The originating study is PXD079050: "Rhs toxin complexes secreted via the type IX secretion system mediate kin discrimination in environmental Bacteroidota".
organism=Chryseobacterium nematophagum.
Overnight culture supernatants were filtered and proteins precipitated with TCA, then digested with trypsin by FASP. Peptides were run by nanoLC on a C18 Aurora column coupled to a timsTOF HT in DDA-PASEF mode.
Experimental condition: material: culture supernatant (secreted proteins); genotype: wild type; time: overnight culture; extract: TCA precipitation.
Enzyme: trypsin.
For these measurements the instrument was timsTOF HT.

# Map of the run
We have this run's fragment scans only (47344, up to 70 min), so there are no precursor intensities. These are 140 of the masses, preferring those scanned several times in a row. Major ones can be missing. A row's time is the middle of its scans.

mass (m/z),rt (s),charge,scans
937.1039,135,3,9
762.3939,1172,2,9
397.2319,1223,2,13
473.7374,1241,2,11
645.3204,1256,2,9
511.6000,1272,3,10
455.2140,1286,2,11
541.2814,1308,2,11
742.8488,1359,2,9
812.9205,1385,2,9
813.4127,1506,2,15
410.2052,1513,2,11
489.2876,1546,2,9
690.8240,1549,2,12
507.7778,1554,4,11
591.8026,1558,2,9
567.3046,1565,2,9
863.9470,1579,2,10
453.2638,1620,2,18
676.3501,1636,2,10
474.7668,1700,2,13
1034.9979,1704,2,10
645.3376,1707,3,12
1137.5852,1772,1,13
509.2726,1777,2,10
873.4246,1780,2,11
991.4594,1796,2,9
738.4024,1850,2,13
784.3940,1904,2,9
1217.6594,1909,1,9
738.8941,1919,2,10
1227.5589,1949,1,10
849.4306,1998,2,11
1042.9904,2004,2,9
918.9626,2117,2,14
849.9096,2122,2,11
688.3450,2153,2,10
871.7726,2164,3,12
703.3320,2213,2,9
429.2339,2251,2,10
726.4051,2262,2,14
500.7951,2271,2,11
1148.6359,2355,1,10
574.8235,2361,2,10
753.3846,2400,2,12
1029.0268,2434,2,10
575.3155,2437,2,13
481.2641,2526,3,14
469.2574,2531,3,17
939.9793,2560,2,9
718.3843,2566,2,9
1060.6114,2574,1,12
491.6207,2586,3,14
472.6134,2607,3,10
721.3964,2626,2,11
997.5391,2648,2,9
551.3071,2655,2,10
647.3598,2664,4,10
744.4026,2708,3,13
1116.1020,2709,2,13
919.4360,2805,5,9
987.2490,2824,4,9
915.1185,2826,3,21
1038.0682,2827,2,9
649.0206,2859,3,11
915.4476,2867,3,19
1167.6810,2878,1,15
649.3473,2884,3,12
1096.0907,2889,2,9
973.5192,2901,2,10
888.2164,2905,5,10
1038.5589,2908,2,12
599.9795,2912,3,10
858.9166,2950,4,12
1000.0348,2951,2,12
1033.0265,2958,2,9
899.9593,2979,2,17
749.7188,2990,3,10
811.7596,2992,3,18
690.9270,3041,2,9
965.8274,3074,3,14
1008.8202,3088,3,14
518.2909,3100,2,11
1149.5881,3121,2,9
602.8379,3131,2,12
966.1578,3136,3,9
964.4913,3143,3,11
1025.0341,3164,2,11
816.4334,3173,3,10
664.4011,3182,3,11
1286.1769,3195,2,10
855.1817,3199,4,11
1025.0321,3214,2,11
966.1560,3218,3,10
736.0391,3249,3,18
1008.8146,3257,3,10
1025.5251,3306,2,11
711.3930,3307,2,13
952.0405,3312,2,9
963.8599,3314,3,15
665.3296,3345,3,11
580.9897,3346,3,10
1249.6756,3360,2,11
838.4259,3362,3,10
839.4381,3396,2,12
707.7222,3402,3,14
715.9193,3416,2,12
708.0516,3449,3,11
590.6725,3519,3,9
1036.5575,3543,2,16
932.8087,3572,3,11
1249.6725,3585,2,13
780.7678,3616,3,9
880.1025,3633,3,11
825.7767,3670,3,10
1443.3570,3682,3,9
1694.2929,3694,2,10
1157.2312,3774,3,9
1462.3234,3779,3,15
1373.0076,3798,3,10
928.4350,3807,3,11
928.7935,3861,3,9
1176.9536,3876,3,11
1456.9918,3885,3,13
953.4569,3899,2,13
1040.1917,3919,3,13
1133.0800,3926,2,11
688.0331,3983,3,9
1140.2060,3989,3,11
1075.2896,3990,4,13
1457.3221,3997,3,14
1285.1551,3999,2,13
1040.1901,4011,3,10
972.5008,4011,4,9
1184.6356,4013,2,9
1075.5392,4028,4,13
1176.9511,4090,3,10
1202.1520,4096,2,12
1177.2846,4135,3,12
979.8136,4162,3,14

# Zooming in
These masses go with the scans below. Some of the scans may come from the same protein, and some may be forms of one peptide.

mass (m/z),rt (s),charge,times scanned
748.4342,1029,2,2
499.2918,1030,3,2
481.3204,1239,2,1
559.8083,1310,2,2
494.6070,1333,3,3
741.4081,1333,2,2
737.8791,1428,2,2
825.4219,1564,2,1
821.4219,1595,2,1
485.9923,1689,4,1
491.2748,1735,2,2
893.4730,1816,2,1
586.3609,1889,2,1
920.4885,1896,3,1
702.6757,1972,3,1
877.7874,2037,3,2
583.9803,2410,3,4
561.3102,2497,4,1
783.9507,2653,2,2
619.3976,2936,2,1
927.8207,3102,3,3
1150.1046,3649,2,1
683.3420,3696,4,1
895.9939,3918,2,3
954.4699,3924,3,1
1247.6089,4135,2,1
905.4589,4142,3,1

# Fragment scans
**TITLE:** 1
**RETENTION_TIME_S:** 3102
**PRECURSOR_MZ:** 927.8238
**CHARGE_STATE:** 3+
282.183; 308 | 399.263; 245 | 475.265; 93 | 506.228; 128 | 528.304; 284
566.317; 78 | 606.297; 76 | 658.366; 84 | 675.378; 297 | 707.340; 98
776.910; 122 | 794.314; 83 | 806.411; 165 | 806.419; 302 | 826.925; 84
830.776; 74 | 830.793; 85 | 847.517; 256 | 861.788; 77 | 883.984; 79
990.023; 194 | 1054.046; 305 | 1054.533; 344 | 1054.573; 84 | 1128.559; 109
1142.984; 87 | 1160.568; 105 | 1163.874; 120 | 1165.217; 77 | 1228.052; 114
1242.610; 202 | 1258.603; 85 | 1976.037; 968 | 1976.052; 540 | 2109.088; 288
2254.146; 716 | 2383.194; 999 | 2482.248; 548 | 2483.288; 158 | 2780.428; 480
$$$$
Peak assignments: 776.910 = y13++, 1976.037 = y17, 1054.046 = y18++, 2254.146 = y19, 2383.194 = y20, 2482.248 = y21, 399.263 = b4, 528.304 = b5, 675.378 = b6, 806.411 = b7, 1128.559 = b20++, 282.183 = b3-H2O
Suggested sequence: VTVVEFMPNIVPVEDEEISKHLEK, 0.90

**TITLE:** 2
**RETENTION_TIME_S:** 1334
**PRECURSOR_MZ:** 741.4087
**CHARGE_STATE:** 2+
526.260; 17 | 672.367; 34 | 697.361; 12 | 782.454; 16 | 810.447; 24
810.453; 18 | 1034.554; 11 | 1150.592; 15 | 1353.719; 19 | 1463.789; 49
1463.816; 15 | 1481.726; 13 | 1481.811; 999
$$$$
Peak assignments: 672.367 = y6, 697.361 = b6, 810.447 = b7, 1150.592 = b10, 782.454 = a7, 1481.811 = p
Suggested sequence: SRELPNLPQDGKK, 0.90

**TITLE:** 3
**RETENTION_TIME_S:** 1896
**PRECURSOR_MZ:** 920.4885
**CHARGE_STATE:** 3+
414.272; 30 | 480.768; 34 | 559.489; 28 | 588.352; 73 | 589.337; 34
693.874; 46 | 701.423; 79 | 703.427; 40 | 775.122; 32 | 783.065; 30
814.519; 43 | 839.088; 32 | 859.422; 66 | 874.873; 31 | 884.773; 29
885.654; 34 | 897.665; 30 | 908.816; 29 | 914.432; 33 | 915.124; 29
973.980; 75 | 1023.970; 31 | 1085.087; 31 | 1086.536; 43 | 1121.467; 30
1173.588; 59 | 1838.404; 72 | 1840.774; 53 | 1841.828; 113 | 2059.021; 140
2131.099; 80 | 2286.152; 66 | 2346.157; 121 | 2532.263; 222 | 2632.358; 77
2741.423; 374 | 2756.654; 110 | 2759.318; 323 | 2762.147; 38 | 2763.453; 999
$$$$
Peak assignments: 588.352 = y6, 701.423 = y7, 814.519 = y8, 693.874 = y13++, 2346.157 = y22, 1173.588 = y22++, 2532.263 = y24, 414.272 = b4, 859.422 = b8, 2059.021 = b19, 1086.536 = b20++
Suggested sequence: KVSVTDNDGKVTEYSANHIIIATGAR, 0.90

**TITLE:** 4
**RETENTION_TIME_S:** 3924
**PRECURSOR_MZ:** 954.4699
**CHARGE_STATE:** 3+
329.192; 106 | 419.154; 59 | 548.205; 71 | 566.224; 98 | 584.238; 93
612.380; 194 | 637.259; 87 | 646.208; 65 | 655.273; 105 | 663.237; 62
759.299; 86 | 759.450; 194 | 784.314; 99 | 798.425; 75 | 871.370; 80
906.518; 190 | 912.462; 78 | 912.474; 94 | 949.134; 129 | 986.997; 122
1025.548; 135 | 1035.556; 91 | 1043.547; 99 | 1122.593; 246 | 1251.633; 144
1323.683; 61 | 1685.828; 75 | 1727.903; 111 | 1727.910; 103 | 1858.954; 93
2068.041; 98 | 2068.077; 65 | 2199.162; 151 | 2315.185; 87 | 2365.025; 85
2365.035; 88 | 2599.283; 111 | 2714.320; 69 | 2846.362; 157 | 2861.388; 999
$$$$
Peak assignments: 798.425 = y7, 912.462 = y8, 1025.548 = y9, 1727.903 = y16, 1858.954 = y17, 986.997 = y18++, 1043.547 = y19++, 2199.162 = y20, 2599.283 = y24, 2714.320 = y25, 548.205 = b5, 663.237 = b6, 2068.077 = y19-H2O, 646.208 = b6-NH3, 759.299 = b7-NH3, 2861.388 = p
Suggested sequence: FDGNNDLLNMSTSLSNLLNGTINHTR, 0.90
Likely interfering peptide: GYFSEAESEFFGLIGPR, charge 2, m/z 953.45; its peaks: 329.192 = y3, 584.238 = b5, 612.380 = y6, 655.273 = b6, 759.450 = y7, 784.314 = b7, 906.518 = y8, 1035.556 = y9, 1122.593 = y10, 1251.633 = y11, 1685.828 = y15

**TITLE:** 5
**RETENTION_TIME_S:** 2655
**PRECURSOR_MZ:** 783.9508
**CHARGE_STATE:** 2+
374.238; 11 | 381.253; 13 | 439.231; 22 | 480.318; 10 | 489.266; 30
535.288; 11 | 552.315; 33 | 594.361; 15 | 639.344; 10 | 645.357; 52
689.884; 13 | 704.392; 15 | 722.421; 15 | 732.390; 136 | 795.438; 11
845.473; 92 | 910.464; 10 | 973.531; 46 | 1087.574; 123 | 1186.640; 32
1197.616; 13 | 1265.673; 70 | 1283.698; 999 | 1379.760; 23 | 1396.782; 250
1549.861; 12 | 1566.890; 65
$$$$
Peak assignments: 374.238 = y3, 489.266 = y4, 645.357 = y6, 732.390 = y7, 845.473 = y8, 973.531 = y9, 1087.574 = y10, 1186.640 = y11, 1283.698 = y12, 1396.782 = y13, 381.253 = b4, 480.318 = b5, 594.361 = b6, 722.421 = b7, 535.288 = y10-H2O++, 1265.673 = y12-H2O, 1379.760 = y13-NH3, 689.884 = y13-H2O++, 1566.890 = p, 439.231 = int PVNQ, 552.315 = int PVNQL, 639.344 = int PVNQLS
Suggested sequence: VALPVNQLSGVDNLK, 0.99

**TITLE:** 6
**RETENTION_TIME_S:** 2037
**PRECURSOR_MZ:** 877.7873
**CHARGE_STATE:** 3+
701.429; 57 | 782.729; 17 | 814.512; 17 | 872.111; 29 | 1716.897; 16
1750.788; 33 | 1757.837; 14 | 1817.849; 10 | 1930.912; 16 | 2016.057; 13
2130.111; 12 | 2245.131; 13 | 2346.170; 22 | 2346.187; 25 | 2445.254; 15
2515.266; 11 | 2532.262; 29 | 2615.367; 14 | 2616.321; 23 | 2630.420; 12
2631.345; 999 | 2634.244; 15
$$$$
Compared with scan 3, the neutral mass is about 128.10 Da lighter. Shared peaks include scan 3's y7, y8, y22 and y24. Shifted by that mass: scan 3's b19 to 1930.912 (b18 here).
Peak assignments: 701.429 = y7, 814.512 = y8, 2016.057 = y19, 2130.111 = y20, 2245.131 = y21, 2346.170 = y22, 782.729 = y22+++, 2445.254 = y23, 2532.262 = y24, 1817.849 = b17, 1930.912 = b18, 2515.266 = y24-NH3, 872.111 = p-NH3+++, 2631.345 = p
Suggested sequence: VSVTDNDGKVTEYSANHIIIATGAR, 0.90

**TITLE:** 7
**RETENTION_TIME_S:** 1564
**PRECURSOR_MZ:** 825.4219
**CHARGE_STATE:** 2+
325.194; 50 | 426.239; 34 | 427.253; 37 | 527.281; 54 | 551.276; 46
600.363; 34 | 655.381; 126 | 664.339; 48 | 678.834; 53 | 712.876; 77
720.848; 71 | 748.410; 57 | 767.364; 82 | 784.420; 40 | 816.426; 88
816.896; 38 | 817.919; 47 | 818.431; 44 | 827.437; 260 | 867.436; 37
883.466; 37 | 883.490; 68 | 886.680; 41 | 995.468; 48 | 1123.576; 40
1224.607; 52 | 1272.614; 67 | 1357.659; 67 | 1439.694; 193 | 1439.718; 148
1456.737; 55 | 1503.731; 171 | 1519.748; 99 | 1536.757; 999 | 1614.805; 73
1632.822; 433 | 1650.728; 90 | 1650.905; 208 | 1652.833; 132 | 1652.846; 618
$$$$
Peak assignments: 551.276 = y4, 767.364 = y6, 995.468 = y8, 1123.576 = y9, 1224.607 = y10, 1439.694 = y12, 1536.757 = y13, 426.239 = b4, 527.281 = b5, 655.381 = b6, 784.420 = b7, 883.490 = b8, 678.834 = b12++, 1503.731 = b13, 1519.748 = y13-NH3, 816.426 = p-H2O++, 816.896 = p-NH3++
Suggested sequence: IPNTTKEVSEEQFK, 0.99

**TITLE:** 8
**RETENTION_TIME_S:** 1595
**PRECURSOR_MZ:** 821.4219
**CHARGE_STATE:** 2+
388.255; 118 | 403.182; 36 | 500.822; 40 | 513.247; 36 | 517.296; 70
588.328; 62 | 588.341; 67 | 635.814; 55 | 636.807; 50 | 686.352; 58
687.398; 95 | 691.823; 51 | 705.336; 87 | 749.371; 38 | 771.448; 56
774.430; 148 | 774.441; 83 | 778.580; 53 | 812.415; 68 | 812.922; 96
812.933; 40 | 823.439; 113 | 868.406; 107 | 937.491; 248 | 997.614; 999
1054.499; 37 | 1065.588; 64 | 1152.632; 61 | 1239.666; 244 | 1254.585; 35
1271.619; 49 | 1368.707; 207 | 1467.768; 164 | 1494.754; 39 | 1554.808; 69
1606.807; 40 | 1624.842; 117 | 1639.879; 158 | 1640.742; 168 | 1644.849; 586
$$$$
Peak assignments: 388.255 = y3, 517.296 = y4, 588.341 = y5, 687.398 = y6, 774.441 = y7, 937.491 = y8, 1065.588 = y9, 1152.632 = y10, 1239.666 = y11, 1368.707 = y12, 1467.768 = y13, 1554.808 = y14, 403.182 = b4, 705.336 = b7, 868.406 = b8, 1054.499 = b10, 1254.585 = b12, 691.823 = b13++, 812.415 = p-H2O++, 812.922 = p-NH3++
Suggested sequence: SSVESSKYSVAEQLK, 0.99

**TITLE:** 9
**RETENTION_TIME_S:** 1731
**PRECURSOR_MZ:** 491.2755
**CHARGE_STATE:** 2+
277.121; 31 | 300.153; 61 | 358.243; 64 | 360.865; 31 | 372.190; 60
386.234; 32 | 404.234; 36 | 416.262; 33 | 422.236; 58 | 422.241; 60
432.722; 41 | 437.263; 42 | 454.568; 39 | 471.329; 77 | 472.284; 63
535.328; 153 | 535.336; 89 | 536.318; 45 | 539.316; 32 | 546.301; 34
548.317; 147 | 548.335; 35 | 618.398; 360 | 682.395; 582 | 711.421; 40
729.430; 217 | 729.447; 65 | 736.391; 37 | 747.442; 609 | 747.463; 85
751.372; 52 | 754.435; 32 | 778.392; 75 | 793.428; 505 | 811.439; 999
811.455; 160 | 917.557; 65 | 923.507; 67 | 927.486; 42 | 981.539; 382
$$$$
Peak assignments: 422.241 = y3, 535.328 = y4, 682.395 = y5, 811.439 = y6, 300.153 = b3, 358.243 = y3-CH4SO, 404.234 = y3-H2O, 471.329 = y4-CH4SO, 618.398 = y5-CH4SO, 747.442 = y6-CH4SO, 793.428 = y6-H2O, 981.539 = p
Suggested sequence: GIEFLM(ox)KK, 0.99

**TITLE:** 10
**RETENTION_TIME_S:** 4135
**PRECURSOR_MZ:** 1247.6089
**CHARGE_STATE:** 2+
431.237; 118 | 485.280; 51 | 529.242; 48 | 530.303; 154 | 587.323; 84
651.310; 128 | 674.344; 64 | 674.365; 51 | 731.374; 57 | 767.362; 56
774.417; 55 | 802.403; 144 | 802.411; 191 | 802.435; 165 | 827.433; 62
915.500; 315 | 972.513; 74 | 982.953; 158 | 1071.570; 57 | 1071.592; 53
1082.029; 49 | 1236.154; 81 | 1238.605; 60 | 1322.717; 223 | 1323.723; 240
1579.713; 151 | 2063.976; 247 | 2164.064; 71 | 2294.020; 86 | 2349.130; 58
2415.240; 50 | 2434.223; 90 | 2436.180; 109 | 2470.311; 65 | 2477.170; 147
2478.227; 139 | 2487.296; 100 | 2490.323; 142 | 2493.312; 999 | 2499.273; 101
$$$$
Peak assignments: 651.310 = y6, 1579.713 = y14, 982.953 = y19++, 2063.976 = y20, 1082.029 = y21++, 431.237 = b4, 530.303 = b5, 587.323 = b6, 674.344 = b7, 731.374 = b8, 802.411 = b9, 915.500 = b10, 972.513 = b11, 1071.592 = b12, 774.417 = a9, 1238.605 = p-H2O++
Suggested sequence: SMIVVGSGAIGVEFADFYNTMGTK, 0.90

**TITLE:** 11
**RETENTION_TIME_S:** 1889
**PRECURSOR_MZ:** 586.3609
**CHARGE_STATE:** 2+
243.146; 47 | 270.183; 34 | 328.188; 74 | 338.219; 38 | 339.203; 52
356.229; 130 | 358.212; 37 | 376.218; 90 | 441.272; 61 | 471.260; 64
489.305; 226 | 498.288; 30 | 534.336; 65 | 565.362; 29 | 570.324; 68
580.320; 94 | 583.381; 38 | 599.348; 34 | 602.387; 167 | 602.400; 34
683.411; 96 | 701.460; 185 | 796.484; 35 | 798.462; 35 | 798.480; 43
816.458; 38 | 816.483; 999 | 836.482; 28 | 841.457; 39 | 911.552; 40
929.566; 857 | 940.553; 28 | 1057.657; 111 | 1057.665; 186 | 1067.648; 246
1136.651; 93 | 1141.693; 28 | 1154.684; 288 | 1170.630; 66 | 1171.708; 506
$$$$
Peak assignments: 376.218 = y4, 489.305 = y5, 602.387 = y6, 701.460 = y7, 816.483 = y8, 929.566 = y9, 1057.665 = y10, 243.146 = b2, 356.229 = b3, 471.260 = b4, 570.324 = b5, 683.411 = b6, 796.484 = b7, 358.212 = y4-H2O, 798.480 = y8-H2O, 911.552 = y9-H2O, 338.219 = b3-H2O, 339.203 = b3-NH3, 836.482 = b8-NH3, 1171.708 = p, 328.188 = int IDV, 441.272 = int IDVI
Suggested sequence: NKIDVILGTAK, 0.99

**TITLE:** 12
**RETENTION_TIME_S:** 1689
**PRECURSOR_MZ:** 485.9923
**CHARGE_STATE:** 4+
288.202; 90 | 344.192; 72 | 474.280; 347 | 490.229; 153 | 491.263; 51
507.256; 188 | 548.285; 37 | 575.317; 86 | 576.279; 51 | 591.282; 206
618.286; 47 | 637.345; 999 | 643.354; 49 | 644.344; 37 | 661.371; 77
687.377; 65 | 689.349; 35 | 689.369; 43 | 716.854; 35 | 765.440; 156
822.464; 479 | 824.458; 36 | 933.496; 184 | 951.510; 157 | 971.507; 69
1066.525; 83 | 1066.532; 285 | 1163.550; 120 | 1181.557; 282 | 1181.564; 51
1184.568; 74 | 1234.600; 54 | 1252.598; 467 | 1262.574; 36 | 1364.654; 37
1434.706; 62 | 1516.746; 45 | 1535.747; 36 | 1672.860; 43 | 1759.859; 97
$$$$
Peak assignments: none
Suggested sequence: no peptide assigned

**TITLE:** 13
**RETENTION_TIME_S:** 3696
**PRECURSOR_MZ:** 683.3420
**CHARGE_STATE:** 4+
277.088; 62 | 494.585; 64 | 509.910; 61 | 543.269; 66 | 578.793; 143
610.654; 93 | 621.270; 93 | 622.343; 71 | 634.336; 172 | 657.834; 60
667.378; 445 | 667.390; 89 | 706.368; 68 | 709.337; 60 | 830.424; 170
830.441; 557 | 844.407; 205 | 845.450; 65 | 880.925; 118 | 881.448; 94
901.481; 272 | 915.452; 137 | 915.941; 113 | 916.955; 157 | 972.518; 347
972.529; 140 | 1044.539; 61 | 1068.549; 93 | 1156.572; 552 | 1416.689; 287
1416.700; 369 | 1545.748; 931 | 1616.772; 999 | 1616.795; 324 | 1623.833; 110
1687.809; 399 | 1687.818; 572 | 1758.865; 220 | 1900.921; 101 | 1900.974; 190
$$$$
Peak assignments: 667.378 = y6, 830.441 = y7, 901.481 = y8, 972.518 = y9, 657.834 = y13++, 543.269 = b10++, 1156.572 = b11, 578.793 = b11++, 1416.689 = b13, 1545.748 = b14, 1616.772 = b15, 1687.809 = b16, 844.407 = b16++, 1758.865 = b17, 915.452 = b18++, 1900.921 = b19, 277.088 = int M(ox)E
Suggested sequence: SIHPHPTVSEAIM(ox)EAAAAAYGEVIHI, 0.90

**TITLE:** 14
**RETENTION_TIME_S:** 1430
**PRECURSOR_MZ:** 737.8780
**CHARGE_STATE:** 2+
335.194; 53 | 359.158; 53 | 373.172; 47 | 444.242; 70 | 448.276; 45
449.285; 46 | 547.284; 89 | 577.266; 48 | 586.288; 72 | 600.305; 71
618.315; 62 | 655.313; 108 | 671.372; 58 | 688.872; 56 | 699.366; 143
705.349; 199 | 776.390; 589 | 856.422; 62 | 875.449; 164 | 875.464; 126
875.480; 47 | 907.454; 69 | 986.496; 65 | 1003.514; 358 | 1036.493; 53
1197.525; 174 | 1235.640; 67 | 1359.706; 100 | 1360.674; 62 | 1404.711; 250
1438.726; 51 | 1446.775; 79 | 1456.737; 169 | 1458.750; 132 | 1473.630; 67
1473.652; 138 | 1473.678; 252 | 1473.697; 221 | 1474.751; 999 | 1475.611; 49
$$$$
Peak assignments: 547.284 = y5, 618.315 = y6, 705.349 = y7, 776.390 = y8, 875.464 = y9, 1003.514 = y10, 373.172 = b4, 600.305 = b6, 699.366 = b7, 986.496 = y10-NH3, 671.372 = a7, 1474.751 = p, 359.158 = int SDGV
Suggested sequence: LSDGVQVASANTGQK, 0.99

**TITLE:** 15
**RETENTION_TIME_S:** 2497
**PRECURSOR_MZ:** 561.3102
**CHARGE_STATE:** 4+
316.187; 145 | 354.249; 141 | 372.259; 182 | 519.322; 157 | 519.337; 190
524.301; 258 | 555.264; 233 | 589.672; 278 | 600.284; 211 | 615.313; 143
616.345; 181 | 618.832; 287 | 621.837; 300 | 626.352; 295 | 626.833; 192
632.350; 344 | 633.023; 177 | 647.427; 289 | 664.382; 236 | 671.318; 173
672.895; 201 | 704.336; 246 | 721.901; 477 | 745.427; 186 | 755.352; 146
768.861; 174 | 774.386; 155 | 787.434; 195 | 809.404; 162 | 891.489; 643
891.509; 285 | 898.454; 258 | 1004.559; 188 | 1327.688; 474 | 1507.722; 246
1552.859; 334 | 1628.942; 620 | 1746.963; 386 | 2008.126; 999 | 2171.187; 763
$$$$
Peak assignments: 372.259 = y3, 519.322 = y4, 647.427 = y5, 891.489 = y7, 1004.559 = y8, 616.345 = y10++, 672.895 = y11++, 1628.942 = y14, 632.350 = y16+++, 2008.126 = y17, 2171.187 = y18, 671.318 = b6, 898.454 = b8, 354.249 = y3-H2O, 745.427 = y6-NH3, 664.382 = y11-NH3++
Suggested sequence: AYLEHGINLNLIEDKFPKK, 0.99

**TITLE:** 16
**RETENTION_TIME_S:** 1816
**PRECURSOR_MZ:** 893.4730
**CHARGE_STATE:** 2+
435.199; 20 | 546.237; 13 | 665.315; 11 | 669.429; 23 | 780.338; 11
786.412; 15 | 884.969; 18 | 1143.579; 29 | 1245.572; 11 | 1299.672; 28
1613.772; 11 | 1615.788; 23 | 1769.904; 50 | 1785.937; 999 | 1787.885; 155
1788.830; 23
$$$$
Peak assignments: 435.199 = y3, 665.315 = y5, 780.338 = y6, 1245.572 = y10, 669.429 = b6, 1785.937 = p
Suggested sequence: KSIVLQSHLDMVC(cam)QK, 0.90

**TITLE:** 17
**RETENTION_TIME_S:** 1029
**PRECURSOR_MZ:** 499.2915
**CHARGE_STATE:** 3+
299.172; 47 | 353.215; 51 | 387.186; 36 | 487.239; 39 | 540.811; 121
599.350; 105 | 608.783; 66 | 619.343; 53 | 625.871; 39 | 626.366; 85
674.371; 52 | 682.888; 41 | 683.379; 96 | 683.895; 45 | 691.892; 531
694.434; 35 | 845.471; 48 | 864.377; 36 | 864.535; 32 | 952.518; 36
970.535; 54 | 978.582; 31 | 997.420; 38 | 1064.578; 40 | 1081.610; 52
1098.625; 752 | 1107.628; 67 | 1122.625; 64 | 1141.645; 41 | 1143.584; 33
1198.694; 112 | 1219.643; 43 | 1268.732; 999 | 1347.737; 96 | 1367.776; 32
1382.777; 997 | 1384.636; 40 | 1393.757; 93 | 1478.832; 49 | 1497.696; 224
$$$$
Peak assignments: 845.471 = y7, 1098.625 = y9, 599.350 = y10++, 1268.732 = y11, 1382.777 = y12, 691.892 = y12++, 299.172 = b3, 387.186 = y3-H2O, 1081.610 = y9-NH3, 540.811 = y9-H2O++, 625.871 = y11-H2O++, 682.888 = y12-H2O++, 683.379 = y12-NH3++, 694.434 = int PRPSKK
Suggested sequence: LNAVPRPSKKEEK, 0.90

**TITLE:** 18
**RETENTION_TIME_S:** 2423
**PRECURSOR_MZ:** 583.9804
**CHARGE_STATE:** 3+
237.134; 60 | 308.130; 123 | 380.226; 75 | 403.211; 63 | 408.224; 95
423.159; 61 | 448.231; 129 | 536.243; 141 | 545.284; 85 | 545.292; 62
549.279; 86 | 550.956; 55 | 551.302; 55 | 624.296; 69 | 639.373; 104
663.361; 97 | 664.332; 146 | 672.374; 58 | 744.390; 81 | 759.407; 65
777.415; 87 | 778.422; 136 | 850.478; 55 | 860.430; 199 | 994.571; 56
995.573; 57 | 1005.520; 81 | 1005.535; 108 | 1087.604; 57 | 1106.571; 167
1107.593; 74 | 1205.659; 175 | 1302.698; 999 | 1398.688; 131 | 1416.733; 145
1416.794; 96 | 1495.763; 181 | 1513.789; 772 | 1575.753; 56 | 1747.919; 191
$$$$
Peak assignments: 663.361 = y5, 237.134 = b2, 448.231 = b4, 545.284 = b5, 860.430 = b8, 759.407 = y6-NH3, 1495.763 = y13-NH3
Suggested sequence: VHPNPVTDILKIDC(cam)K isolated at M+1, 0.35; else GSFRPVTKVN(deam)IDM(ox)LR, 0.15

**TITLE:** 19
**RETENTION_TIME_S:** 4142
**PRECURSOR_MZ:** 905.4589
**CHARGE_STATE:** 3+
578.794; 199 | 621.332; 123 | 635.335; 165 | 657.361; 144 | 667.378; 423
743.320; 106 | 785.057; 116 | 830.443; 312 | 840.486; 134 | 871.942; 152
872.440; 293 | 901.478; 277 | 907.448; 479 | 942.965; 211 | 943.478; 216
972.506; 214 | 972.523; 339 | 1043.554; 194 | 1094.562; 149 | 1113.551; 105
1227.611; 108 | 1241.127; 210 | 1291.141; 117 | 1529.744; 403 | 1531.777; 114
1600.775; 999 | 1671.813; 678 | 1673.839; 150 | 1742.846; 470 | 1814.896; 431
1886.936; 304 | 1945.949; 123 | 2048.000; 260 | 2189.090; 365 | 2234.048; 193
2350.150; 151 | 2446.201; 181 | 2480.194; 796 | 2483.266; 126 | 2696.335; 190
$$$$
Relative to scan 13, the neutral mass is about 15.98 Da lighter. The peaks in common include scan 13's b11++, y6, y7, y8 and y9. Moved by the same mass, divided by the ion's charge: that scan's b14 to 1529.744, b15 to 1600.775, b16 to 1671.813, b17 to 1742.846, b18++ to 907.448.
Peak assignments: 667.378 = y6, 830.443 = y7, 901.478 = y8, 972.523 = y9, 1043.554 = y10, 578.794 = b11++, 635.335 = b12++, 1529.744 = b14, 1600.775 = b15, 1671.813 = b16, 1742.846 = b17, 871.942 = b17++, 907.448 = b18++, 942.965 = b19++, 2048.000 = b20, 2234.048 = b22, 2446.201 = b24, 872.440 = b17++ isotope
Suggested sequence: SIHPHPTVSEAIMEAAAAAYGEVIHI, 0.90

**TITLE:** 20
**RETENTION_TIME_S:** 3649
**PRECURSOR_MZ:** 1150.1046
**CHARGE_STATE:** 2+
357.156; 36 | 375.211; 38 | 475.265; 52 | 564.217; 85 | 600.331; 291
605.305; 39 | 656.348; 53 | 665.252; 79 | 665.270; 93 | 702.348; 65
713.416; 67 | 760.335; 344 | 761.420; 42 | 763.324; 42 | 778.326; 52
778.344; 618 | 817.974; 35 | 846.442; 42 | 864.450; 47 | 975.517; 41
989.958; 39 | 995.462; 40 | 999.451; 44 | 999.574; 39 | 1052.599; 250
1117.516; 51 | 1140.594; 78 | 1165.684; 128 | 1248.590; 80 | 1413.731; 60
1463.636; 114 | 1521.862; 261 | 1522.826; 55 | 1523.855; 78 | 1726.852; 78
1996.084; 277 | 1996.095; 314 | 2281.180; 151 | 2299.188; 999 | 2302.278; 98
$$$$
Peak assignments: 600.331 = y5, 713.416 = y6, 1052.599 = y9, 1165.684 = y10, 1521.862 = y14, 761.420 = y14++, 817.974 = y15++, 1996.095 = y18, 564.217 = b5, 665.252 = b6, 778.344 = b7, 760.335 = b7-H2O, 2299.188 = p
Suggested sequence: DGMPYTLPTSALPLELPQVEK, 0.90

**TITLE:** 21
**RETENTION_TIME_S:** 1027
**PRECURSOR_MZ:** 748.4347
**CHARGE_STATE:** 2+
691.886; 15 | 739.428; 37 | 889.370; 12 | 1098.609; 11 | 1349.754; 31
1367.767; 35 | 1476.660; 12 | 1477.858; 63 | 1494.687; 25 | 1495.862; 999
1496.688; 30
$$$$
Peak assignments: 1098.609 = y9, 691.886 = y12++, 1349.754 = b12, 739.428 = p-H2O++, 1495.862 = p
Suggested sequence: LNAVPRPSKKEEK, 0.90

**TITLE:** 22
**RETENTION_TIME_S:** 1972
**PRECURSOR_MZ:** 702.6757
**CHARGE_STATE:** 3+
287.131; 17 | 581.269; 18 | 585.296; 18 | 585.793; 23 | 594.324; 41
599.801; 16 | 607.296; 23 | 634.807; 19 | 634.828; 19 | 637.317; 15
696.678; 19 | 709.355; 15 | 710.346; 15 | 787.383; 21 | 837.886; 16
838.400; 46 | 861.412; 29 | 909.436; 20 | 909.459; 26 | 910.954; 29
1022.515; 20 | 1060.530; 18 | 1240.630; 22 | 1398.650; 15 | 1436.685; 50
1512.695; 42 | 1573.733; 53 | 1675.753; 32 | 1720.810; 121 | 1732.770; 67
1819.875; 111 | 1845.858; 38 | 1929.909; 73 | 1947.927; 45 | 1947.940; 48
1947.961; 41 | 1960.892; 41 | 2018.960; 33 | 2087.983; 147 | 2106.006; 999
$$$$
Peak assignments: 594.324 = y5, 709.355 = y6, 838.400 = y7, 909.436 = y8, 637.317 = y11++, 1436.685 = y12, 1573.733 = y13, 787.383 = y13++, 1720.810 = y14, 1819.875 = y15, 607.296 = y15+++, 1947.940 = y16, 2018.960 = y17, 287.131 = b3, 1060.530 = b9, 634.807 = b11++, 1512.695 = b13, 1675.753 = b14, 1732.770 = b15, 1845.858 = b16, 1929.909 = y16-H2O, 696.678 = p-H2O+++, 2106.006 = p
Suggested sequence: SAQVFHYINHAEDYGLNK, 0.99

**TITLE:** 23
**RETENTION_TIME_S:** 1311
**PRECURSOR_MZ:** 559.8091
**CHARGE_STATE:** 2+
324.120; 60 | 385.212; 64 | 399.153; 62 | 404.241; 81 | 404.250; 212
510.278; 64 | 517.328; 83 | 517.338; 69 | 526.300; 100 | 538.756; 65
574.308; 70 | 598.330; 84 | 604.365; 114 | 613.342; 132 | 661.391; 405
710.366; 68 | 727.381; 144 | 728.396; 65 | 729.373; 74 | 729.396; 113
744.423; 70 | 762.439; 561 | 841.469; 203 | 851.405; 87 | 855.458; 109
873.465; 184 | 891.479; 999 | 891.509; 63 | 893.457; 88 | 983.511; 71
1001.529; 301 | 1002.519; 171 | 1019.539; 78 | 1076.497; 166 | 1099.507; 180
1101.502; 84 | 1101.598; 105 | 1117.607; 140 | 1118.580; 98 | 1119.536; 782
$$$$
Peak assignments: 404.250 = y4, 517.338 = y5, 604.365 = y6, 661.391 = y7, 762.439 = y8, 891.479 = y9, 1019.539 = y10, 510.278 = y10++, 744.423 = y8-H2O, 873.465 = y9-H2O, 1001.529 = y10-H2O, 1002.519 = y10-NH3
Suggested sequence: VQETGSIGTVK, 0.99

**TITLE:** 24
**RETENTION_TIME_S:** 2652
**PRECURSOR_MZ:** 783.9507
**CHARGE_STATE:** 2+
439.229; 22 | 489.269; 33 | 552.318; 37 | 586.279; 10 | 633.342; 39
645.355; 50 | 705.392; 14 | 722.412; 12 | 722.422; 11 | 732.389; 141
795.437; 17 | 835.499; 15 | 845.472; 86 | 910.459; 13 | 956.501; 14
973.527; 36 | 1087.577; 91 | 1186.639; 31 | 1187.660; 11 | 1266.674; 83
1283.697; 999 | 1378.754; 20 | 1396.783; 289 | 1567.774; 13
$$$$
Same precursor as scan 5 and at about the same time. Shared peaks include that scan's y6, y7, y8, y9, y10, y11, y12 and y13.
Peak assignments: 489.269 = y4, 645.355 = y6, 732.389 = y7, 845.472 = y8, 973.527 = y9, 1087.577 = y10, 1186.639 = y11, 1283.697 = y12, 1396.783 = y13, 722.422 = b7, 835.499 = b8, 956.501 = y9-NH3, 1266.674 = y12-NH3, 633.342 = y12-H2O++, 1378.754 = y13-H2O, 705.392 = b7-NH3, 439.229 = int PVNQ, 552.318 = int PVNQL
Suggested sequence: VALPVNQLSGVDNLK, 0.99

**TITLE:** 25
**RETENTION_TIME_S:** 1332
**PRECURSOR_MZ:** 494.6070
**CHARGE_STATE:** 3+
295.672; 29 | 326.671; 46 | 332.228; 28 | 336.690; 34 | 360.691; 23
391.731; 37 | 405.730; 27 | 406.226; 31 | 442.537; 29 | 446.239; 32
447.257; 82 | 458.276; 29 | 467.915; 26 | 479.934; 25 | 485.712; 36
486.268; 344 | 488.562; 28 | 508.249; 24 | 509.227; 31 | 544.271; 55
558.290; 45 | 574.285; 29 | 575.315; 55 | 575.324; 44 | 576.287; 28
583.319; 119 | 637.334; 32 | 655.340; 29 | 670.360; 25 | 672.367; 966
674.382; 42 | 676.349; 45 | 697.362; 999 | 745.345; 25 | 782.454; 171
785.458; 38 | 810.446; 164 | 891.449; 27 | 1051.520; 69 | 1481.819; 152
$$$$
The same neutral mass as scan 2, in a different charge state and at about the same time. Shared peaks include that scan's b6, b7 and y6.
Peak assignments: 332.228 = y3, 447.257 = y4, 575.315 = y5, 672.367 = y6, 336.690 = y6++, 785.458 = y7, 486.268 = b4, 583.319 = b5, 697.362 = b6, 810.446 = b7, 405.730 = b7++, 558.290 = y5-NH3, 655.340 = y6-NH3, 782.454 = a7
Suggested sequence: SRELPNLPQDGKK, 0.99

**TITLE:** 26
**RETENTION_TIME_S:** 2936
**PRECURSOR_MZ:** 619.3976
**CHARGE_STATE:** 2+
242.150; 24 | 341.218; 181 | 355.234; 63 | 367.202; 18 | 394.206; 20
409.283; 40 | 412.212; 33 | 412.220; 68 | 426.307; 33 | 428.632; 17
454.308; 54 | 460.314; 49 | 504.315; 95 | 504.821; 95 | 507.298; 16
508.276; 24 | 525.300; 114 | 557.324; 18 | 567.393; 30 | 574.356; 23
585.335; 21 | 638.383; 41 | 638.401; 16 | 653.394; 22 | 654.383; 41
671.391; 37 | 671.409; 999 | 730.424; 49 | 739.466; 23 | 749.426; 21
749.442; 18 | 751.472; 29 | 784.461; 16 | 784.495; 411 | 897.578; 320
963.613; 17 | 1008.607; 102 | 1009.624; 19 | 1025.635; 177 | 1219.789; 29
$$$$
Peak assignments: 460.314 = y4, 574.356 = y5, 671.409 = y6, 784.495 = y7, 897.578 = y8, 1025.635 = y9, 341.218 = b3, 454.308 = b4, 567.393 = b5, 557.324 = y5-NH3, 653.394 = y6-H2O, 654.383 = y6-NH3, 1008.607 = y9-NH3, 504.315 = y9-H2O++, 426.307 = a4, 242.150 = int LQ, 355.234 = int LQI, 412.220 = int IPNS, 525.300 = int PNSLI, 504.821 = y9-H2O++ isotope
Suggested sequence: VLQIIPNSLIK, 0.99

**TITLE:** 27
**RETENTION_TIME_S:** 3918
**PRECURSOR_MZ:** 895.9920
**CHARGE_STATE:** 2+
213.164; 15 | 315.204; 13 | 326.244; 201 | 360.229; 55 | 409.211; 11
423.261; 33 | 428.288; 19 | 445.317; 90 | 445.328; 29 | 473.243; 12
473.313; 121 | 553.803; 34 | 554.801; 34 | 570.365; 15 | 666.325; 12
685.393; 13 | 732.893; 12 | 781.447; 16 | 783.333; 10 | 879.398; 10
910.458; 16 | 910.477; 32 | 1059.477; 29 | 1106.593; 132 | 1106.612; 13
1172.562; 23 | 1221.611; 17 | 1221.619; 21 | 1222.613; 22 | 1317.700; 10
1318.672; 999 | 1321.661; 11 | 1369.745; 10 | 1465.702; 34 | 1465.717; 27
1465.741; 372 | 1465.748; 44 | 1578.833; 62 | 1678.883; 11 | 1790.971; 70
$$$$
Peak assignments: none
Suggested sequence: no peptide assigned
A peptide near this m/z would explain some peaks: IVLFPNPVENMLYIK, charge 2, m/z 895.50; its peaks: 326.244 = b3, 423.261 = y3, 473.313 = b4, 570.365 = b5, 1106.593 = y9

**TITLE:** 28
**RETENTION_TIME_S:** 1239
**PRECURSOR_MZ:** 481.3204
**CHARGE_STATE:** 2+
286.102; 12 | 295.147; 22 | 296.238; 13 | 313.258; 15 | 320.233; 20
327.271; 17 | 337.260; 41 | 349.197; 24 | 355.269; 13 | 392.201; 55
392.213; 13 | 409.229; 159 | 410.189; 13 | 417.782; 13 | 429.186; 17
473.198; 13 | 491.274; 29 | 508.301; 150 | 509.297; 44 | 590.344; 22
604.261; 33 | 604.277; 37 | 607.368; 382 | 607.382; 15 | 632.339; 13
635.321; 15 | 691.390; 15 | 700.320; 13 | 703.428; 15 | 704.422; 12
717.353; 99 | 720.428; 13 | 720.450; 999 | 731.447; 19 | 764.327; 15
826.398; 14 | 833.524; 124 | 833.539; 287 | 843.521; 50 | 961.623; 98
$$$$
Peak assignments: 409.229 = y3, 508.301 = y4, 607.368 = y5, 720.450 = y6, 833.539 = y7, 355.269 = b3, 295.147 = y2-NH3, 392.201 = y3-NH3, 491.274 = y4-NH3, 590.344 = y5-NH3, 703.428 = y6-NH3, 337.260 = b3-H2O, 327.271 = a3
Suggested sequence: KIIVVPHR, 0.99

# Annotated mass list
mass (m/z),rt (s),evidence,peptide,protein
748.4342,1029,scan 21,LNAVPRPSKKEEK,Cytosol non-specific dipeptidase (A0A3M7L834)
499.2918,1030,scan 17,LNAVPRPSKKEEK,Cytosol non-specific dipeptidase (A0A3M7L834)
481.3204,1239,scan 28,KIIVVPHR,leuS
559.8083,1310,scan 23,VQETGSIGTVK,F5/8 type C domain-containing protein (A0A3M7L7B7)
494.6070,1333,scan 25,SRELPNLPQDGKK,lpdA
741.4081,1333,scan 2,SRELPNLPQDGKK,lpdA
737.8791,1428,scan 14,LSDGVQVASANTGQK,F5/8 type C domain-containing protein (A0A3M7L7B7)
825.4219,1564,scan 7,IPNTTKEVSEEQFK,Probable transcriptional regulatory protein D1632_04175 (A0A3M7LF70)
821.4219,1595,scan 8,SSVESSKYSVAEQLK,Cytosol non-specific dipeptidase (A0A3M7L834)
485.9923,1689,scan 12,unknown,-
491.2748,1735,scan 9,GIEFLM(ox)KK,lpdA
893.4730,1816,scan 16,KSIVLQSHLDMVC(cam)QK,Cytosol non-specific dipeptidase (A0A3M7L834)
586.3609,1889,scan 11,NKIDVILGTAK,lpdA
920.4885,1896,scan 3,KVSVTDNDGKVTEYSANHIIIATGAR,lpdA
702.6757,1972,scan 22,SAQVFHYINHAEDYGLNK,lpdA
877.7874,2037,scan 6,VSVTDNDGKVTEYSANHIIIATGAR,lpdA
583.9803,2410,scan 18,VHPNPVTDILKIDC(cam)K isolated at M+1 (only a guess),"T9SS C-terminal target domain-containing protein (A0A3M7L6I6), if the peptide is right"
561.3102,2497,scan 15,AYLEHGINLNLIEDKFPKK,Polyketide cyclase (A0A3M7L6S2)
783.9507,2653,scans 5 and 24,VALPVNQLSGVDNLK,F5/8 type C domain-containing protein (A0A3M7L7B7)
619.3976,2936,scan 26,VLQIIPNSLIK,Polyketide cyclase (A0A3M7L6S2)
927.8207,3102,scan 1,VTVVEFMPNIVPVEDEEISKHLEK,lpdA
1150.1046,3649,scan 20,DGMPYTLPTSALPLELPQVEK,leuS
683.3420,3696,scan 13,SIHPHPTVSEAIM(ox)EAAAAAYGEVIHI,lpdA
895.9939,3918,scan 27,unknown,-
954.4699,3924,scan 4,FDGNNDLLNMSTSLSNLLNGTINHTR,F5/8 type C domain-containing protein (A0A3M7L7B7)
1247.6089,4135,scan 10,SMIVVGSGAIGVEFADFYNTMGTK,lpdA
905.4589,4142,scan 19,SIHPHPTVSEAIMEAAAAAYGEVIHI,lpdA

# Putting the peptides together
- Scans 1, 2, 3, 6, 9, 10, 11, 13, 19, 22 and 25: 9 peptides of Dihydrolipoyl dehydrogenase (lpdA, A0A3M7TG06). These scans cover residues 54-71, 95-113, 119-157, 173-220 and 437-462 of its 462 residues.
- Scans 4, 5, 14, 23 and 24: 4 peptides of F5/8 type C domain-containing protein (D1632_13725, A0A3M7L7B7). These scans cover residues 89-114, 367-392 and 1860-1874 of its 2396 residues.
- Scans 8, 16, 17 and 21: 3 peptides of Cytosol non-specific dipeptidase (D1632_15225, A0A3M7L834). These scans cover residues 18-30, 68-82 and 362-376 of its 481 residues.
- Scans 15 and 26: 2 peptides of Polyketide cyclase (D1632_11700, A0A3M7L6S2). These scans cover residues 63-73 and 130-148 of its 148 residues.
- Scans 20 and 28: 2 peptides of Leucine--tRNA ligase (leuS, A0A3M7TJ54). These scans cover residues 492-512 and 924-931 of its 937 residues.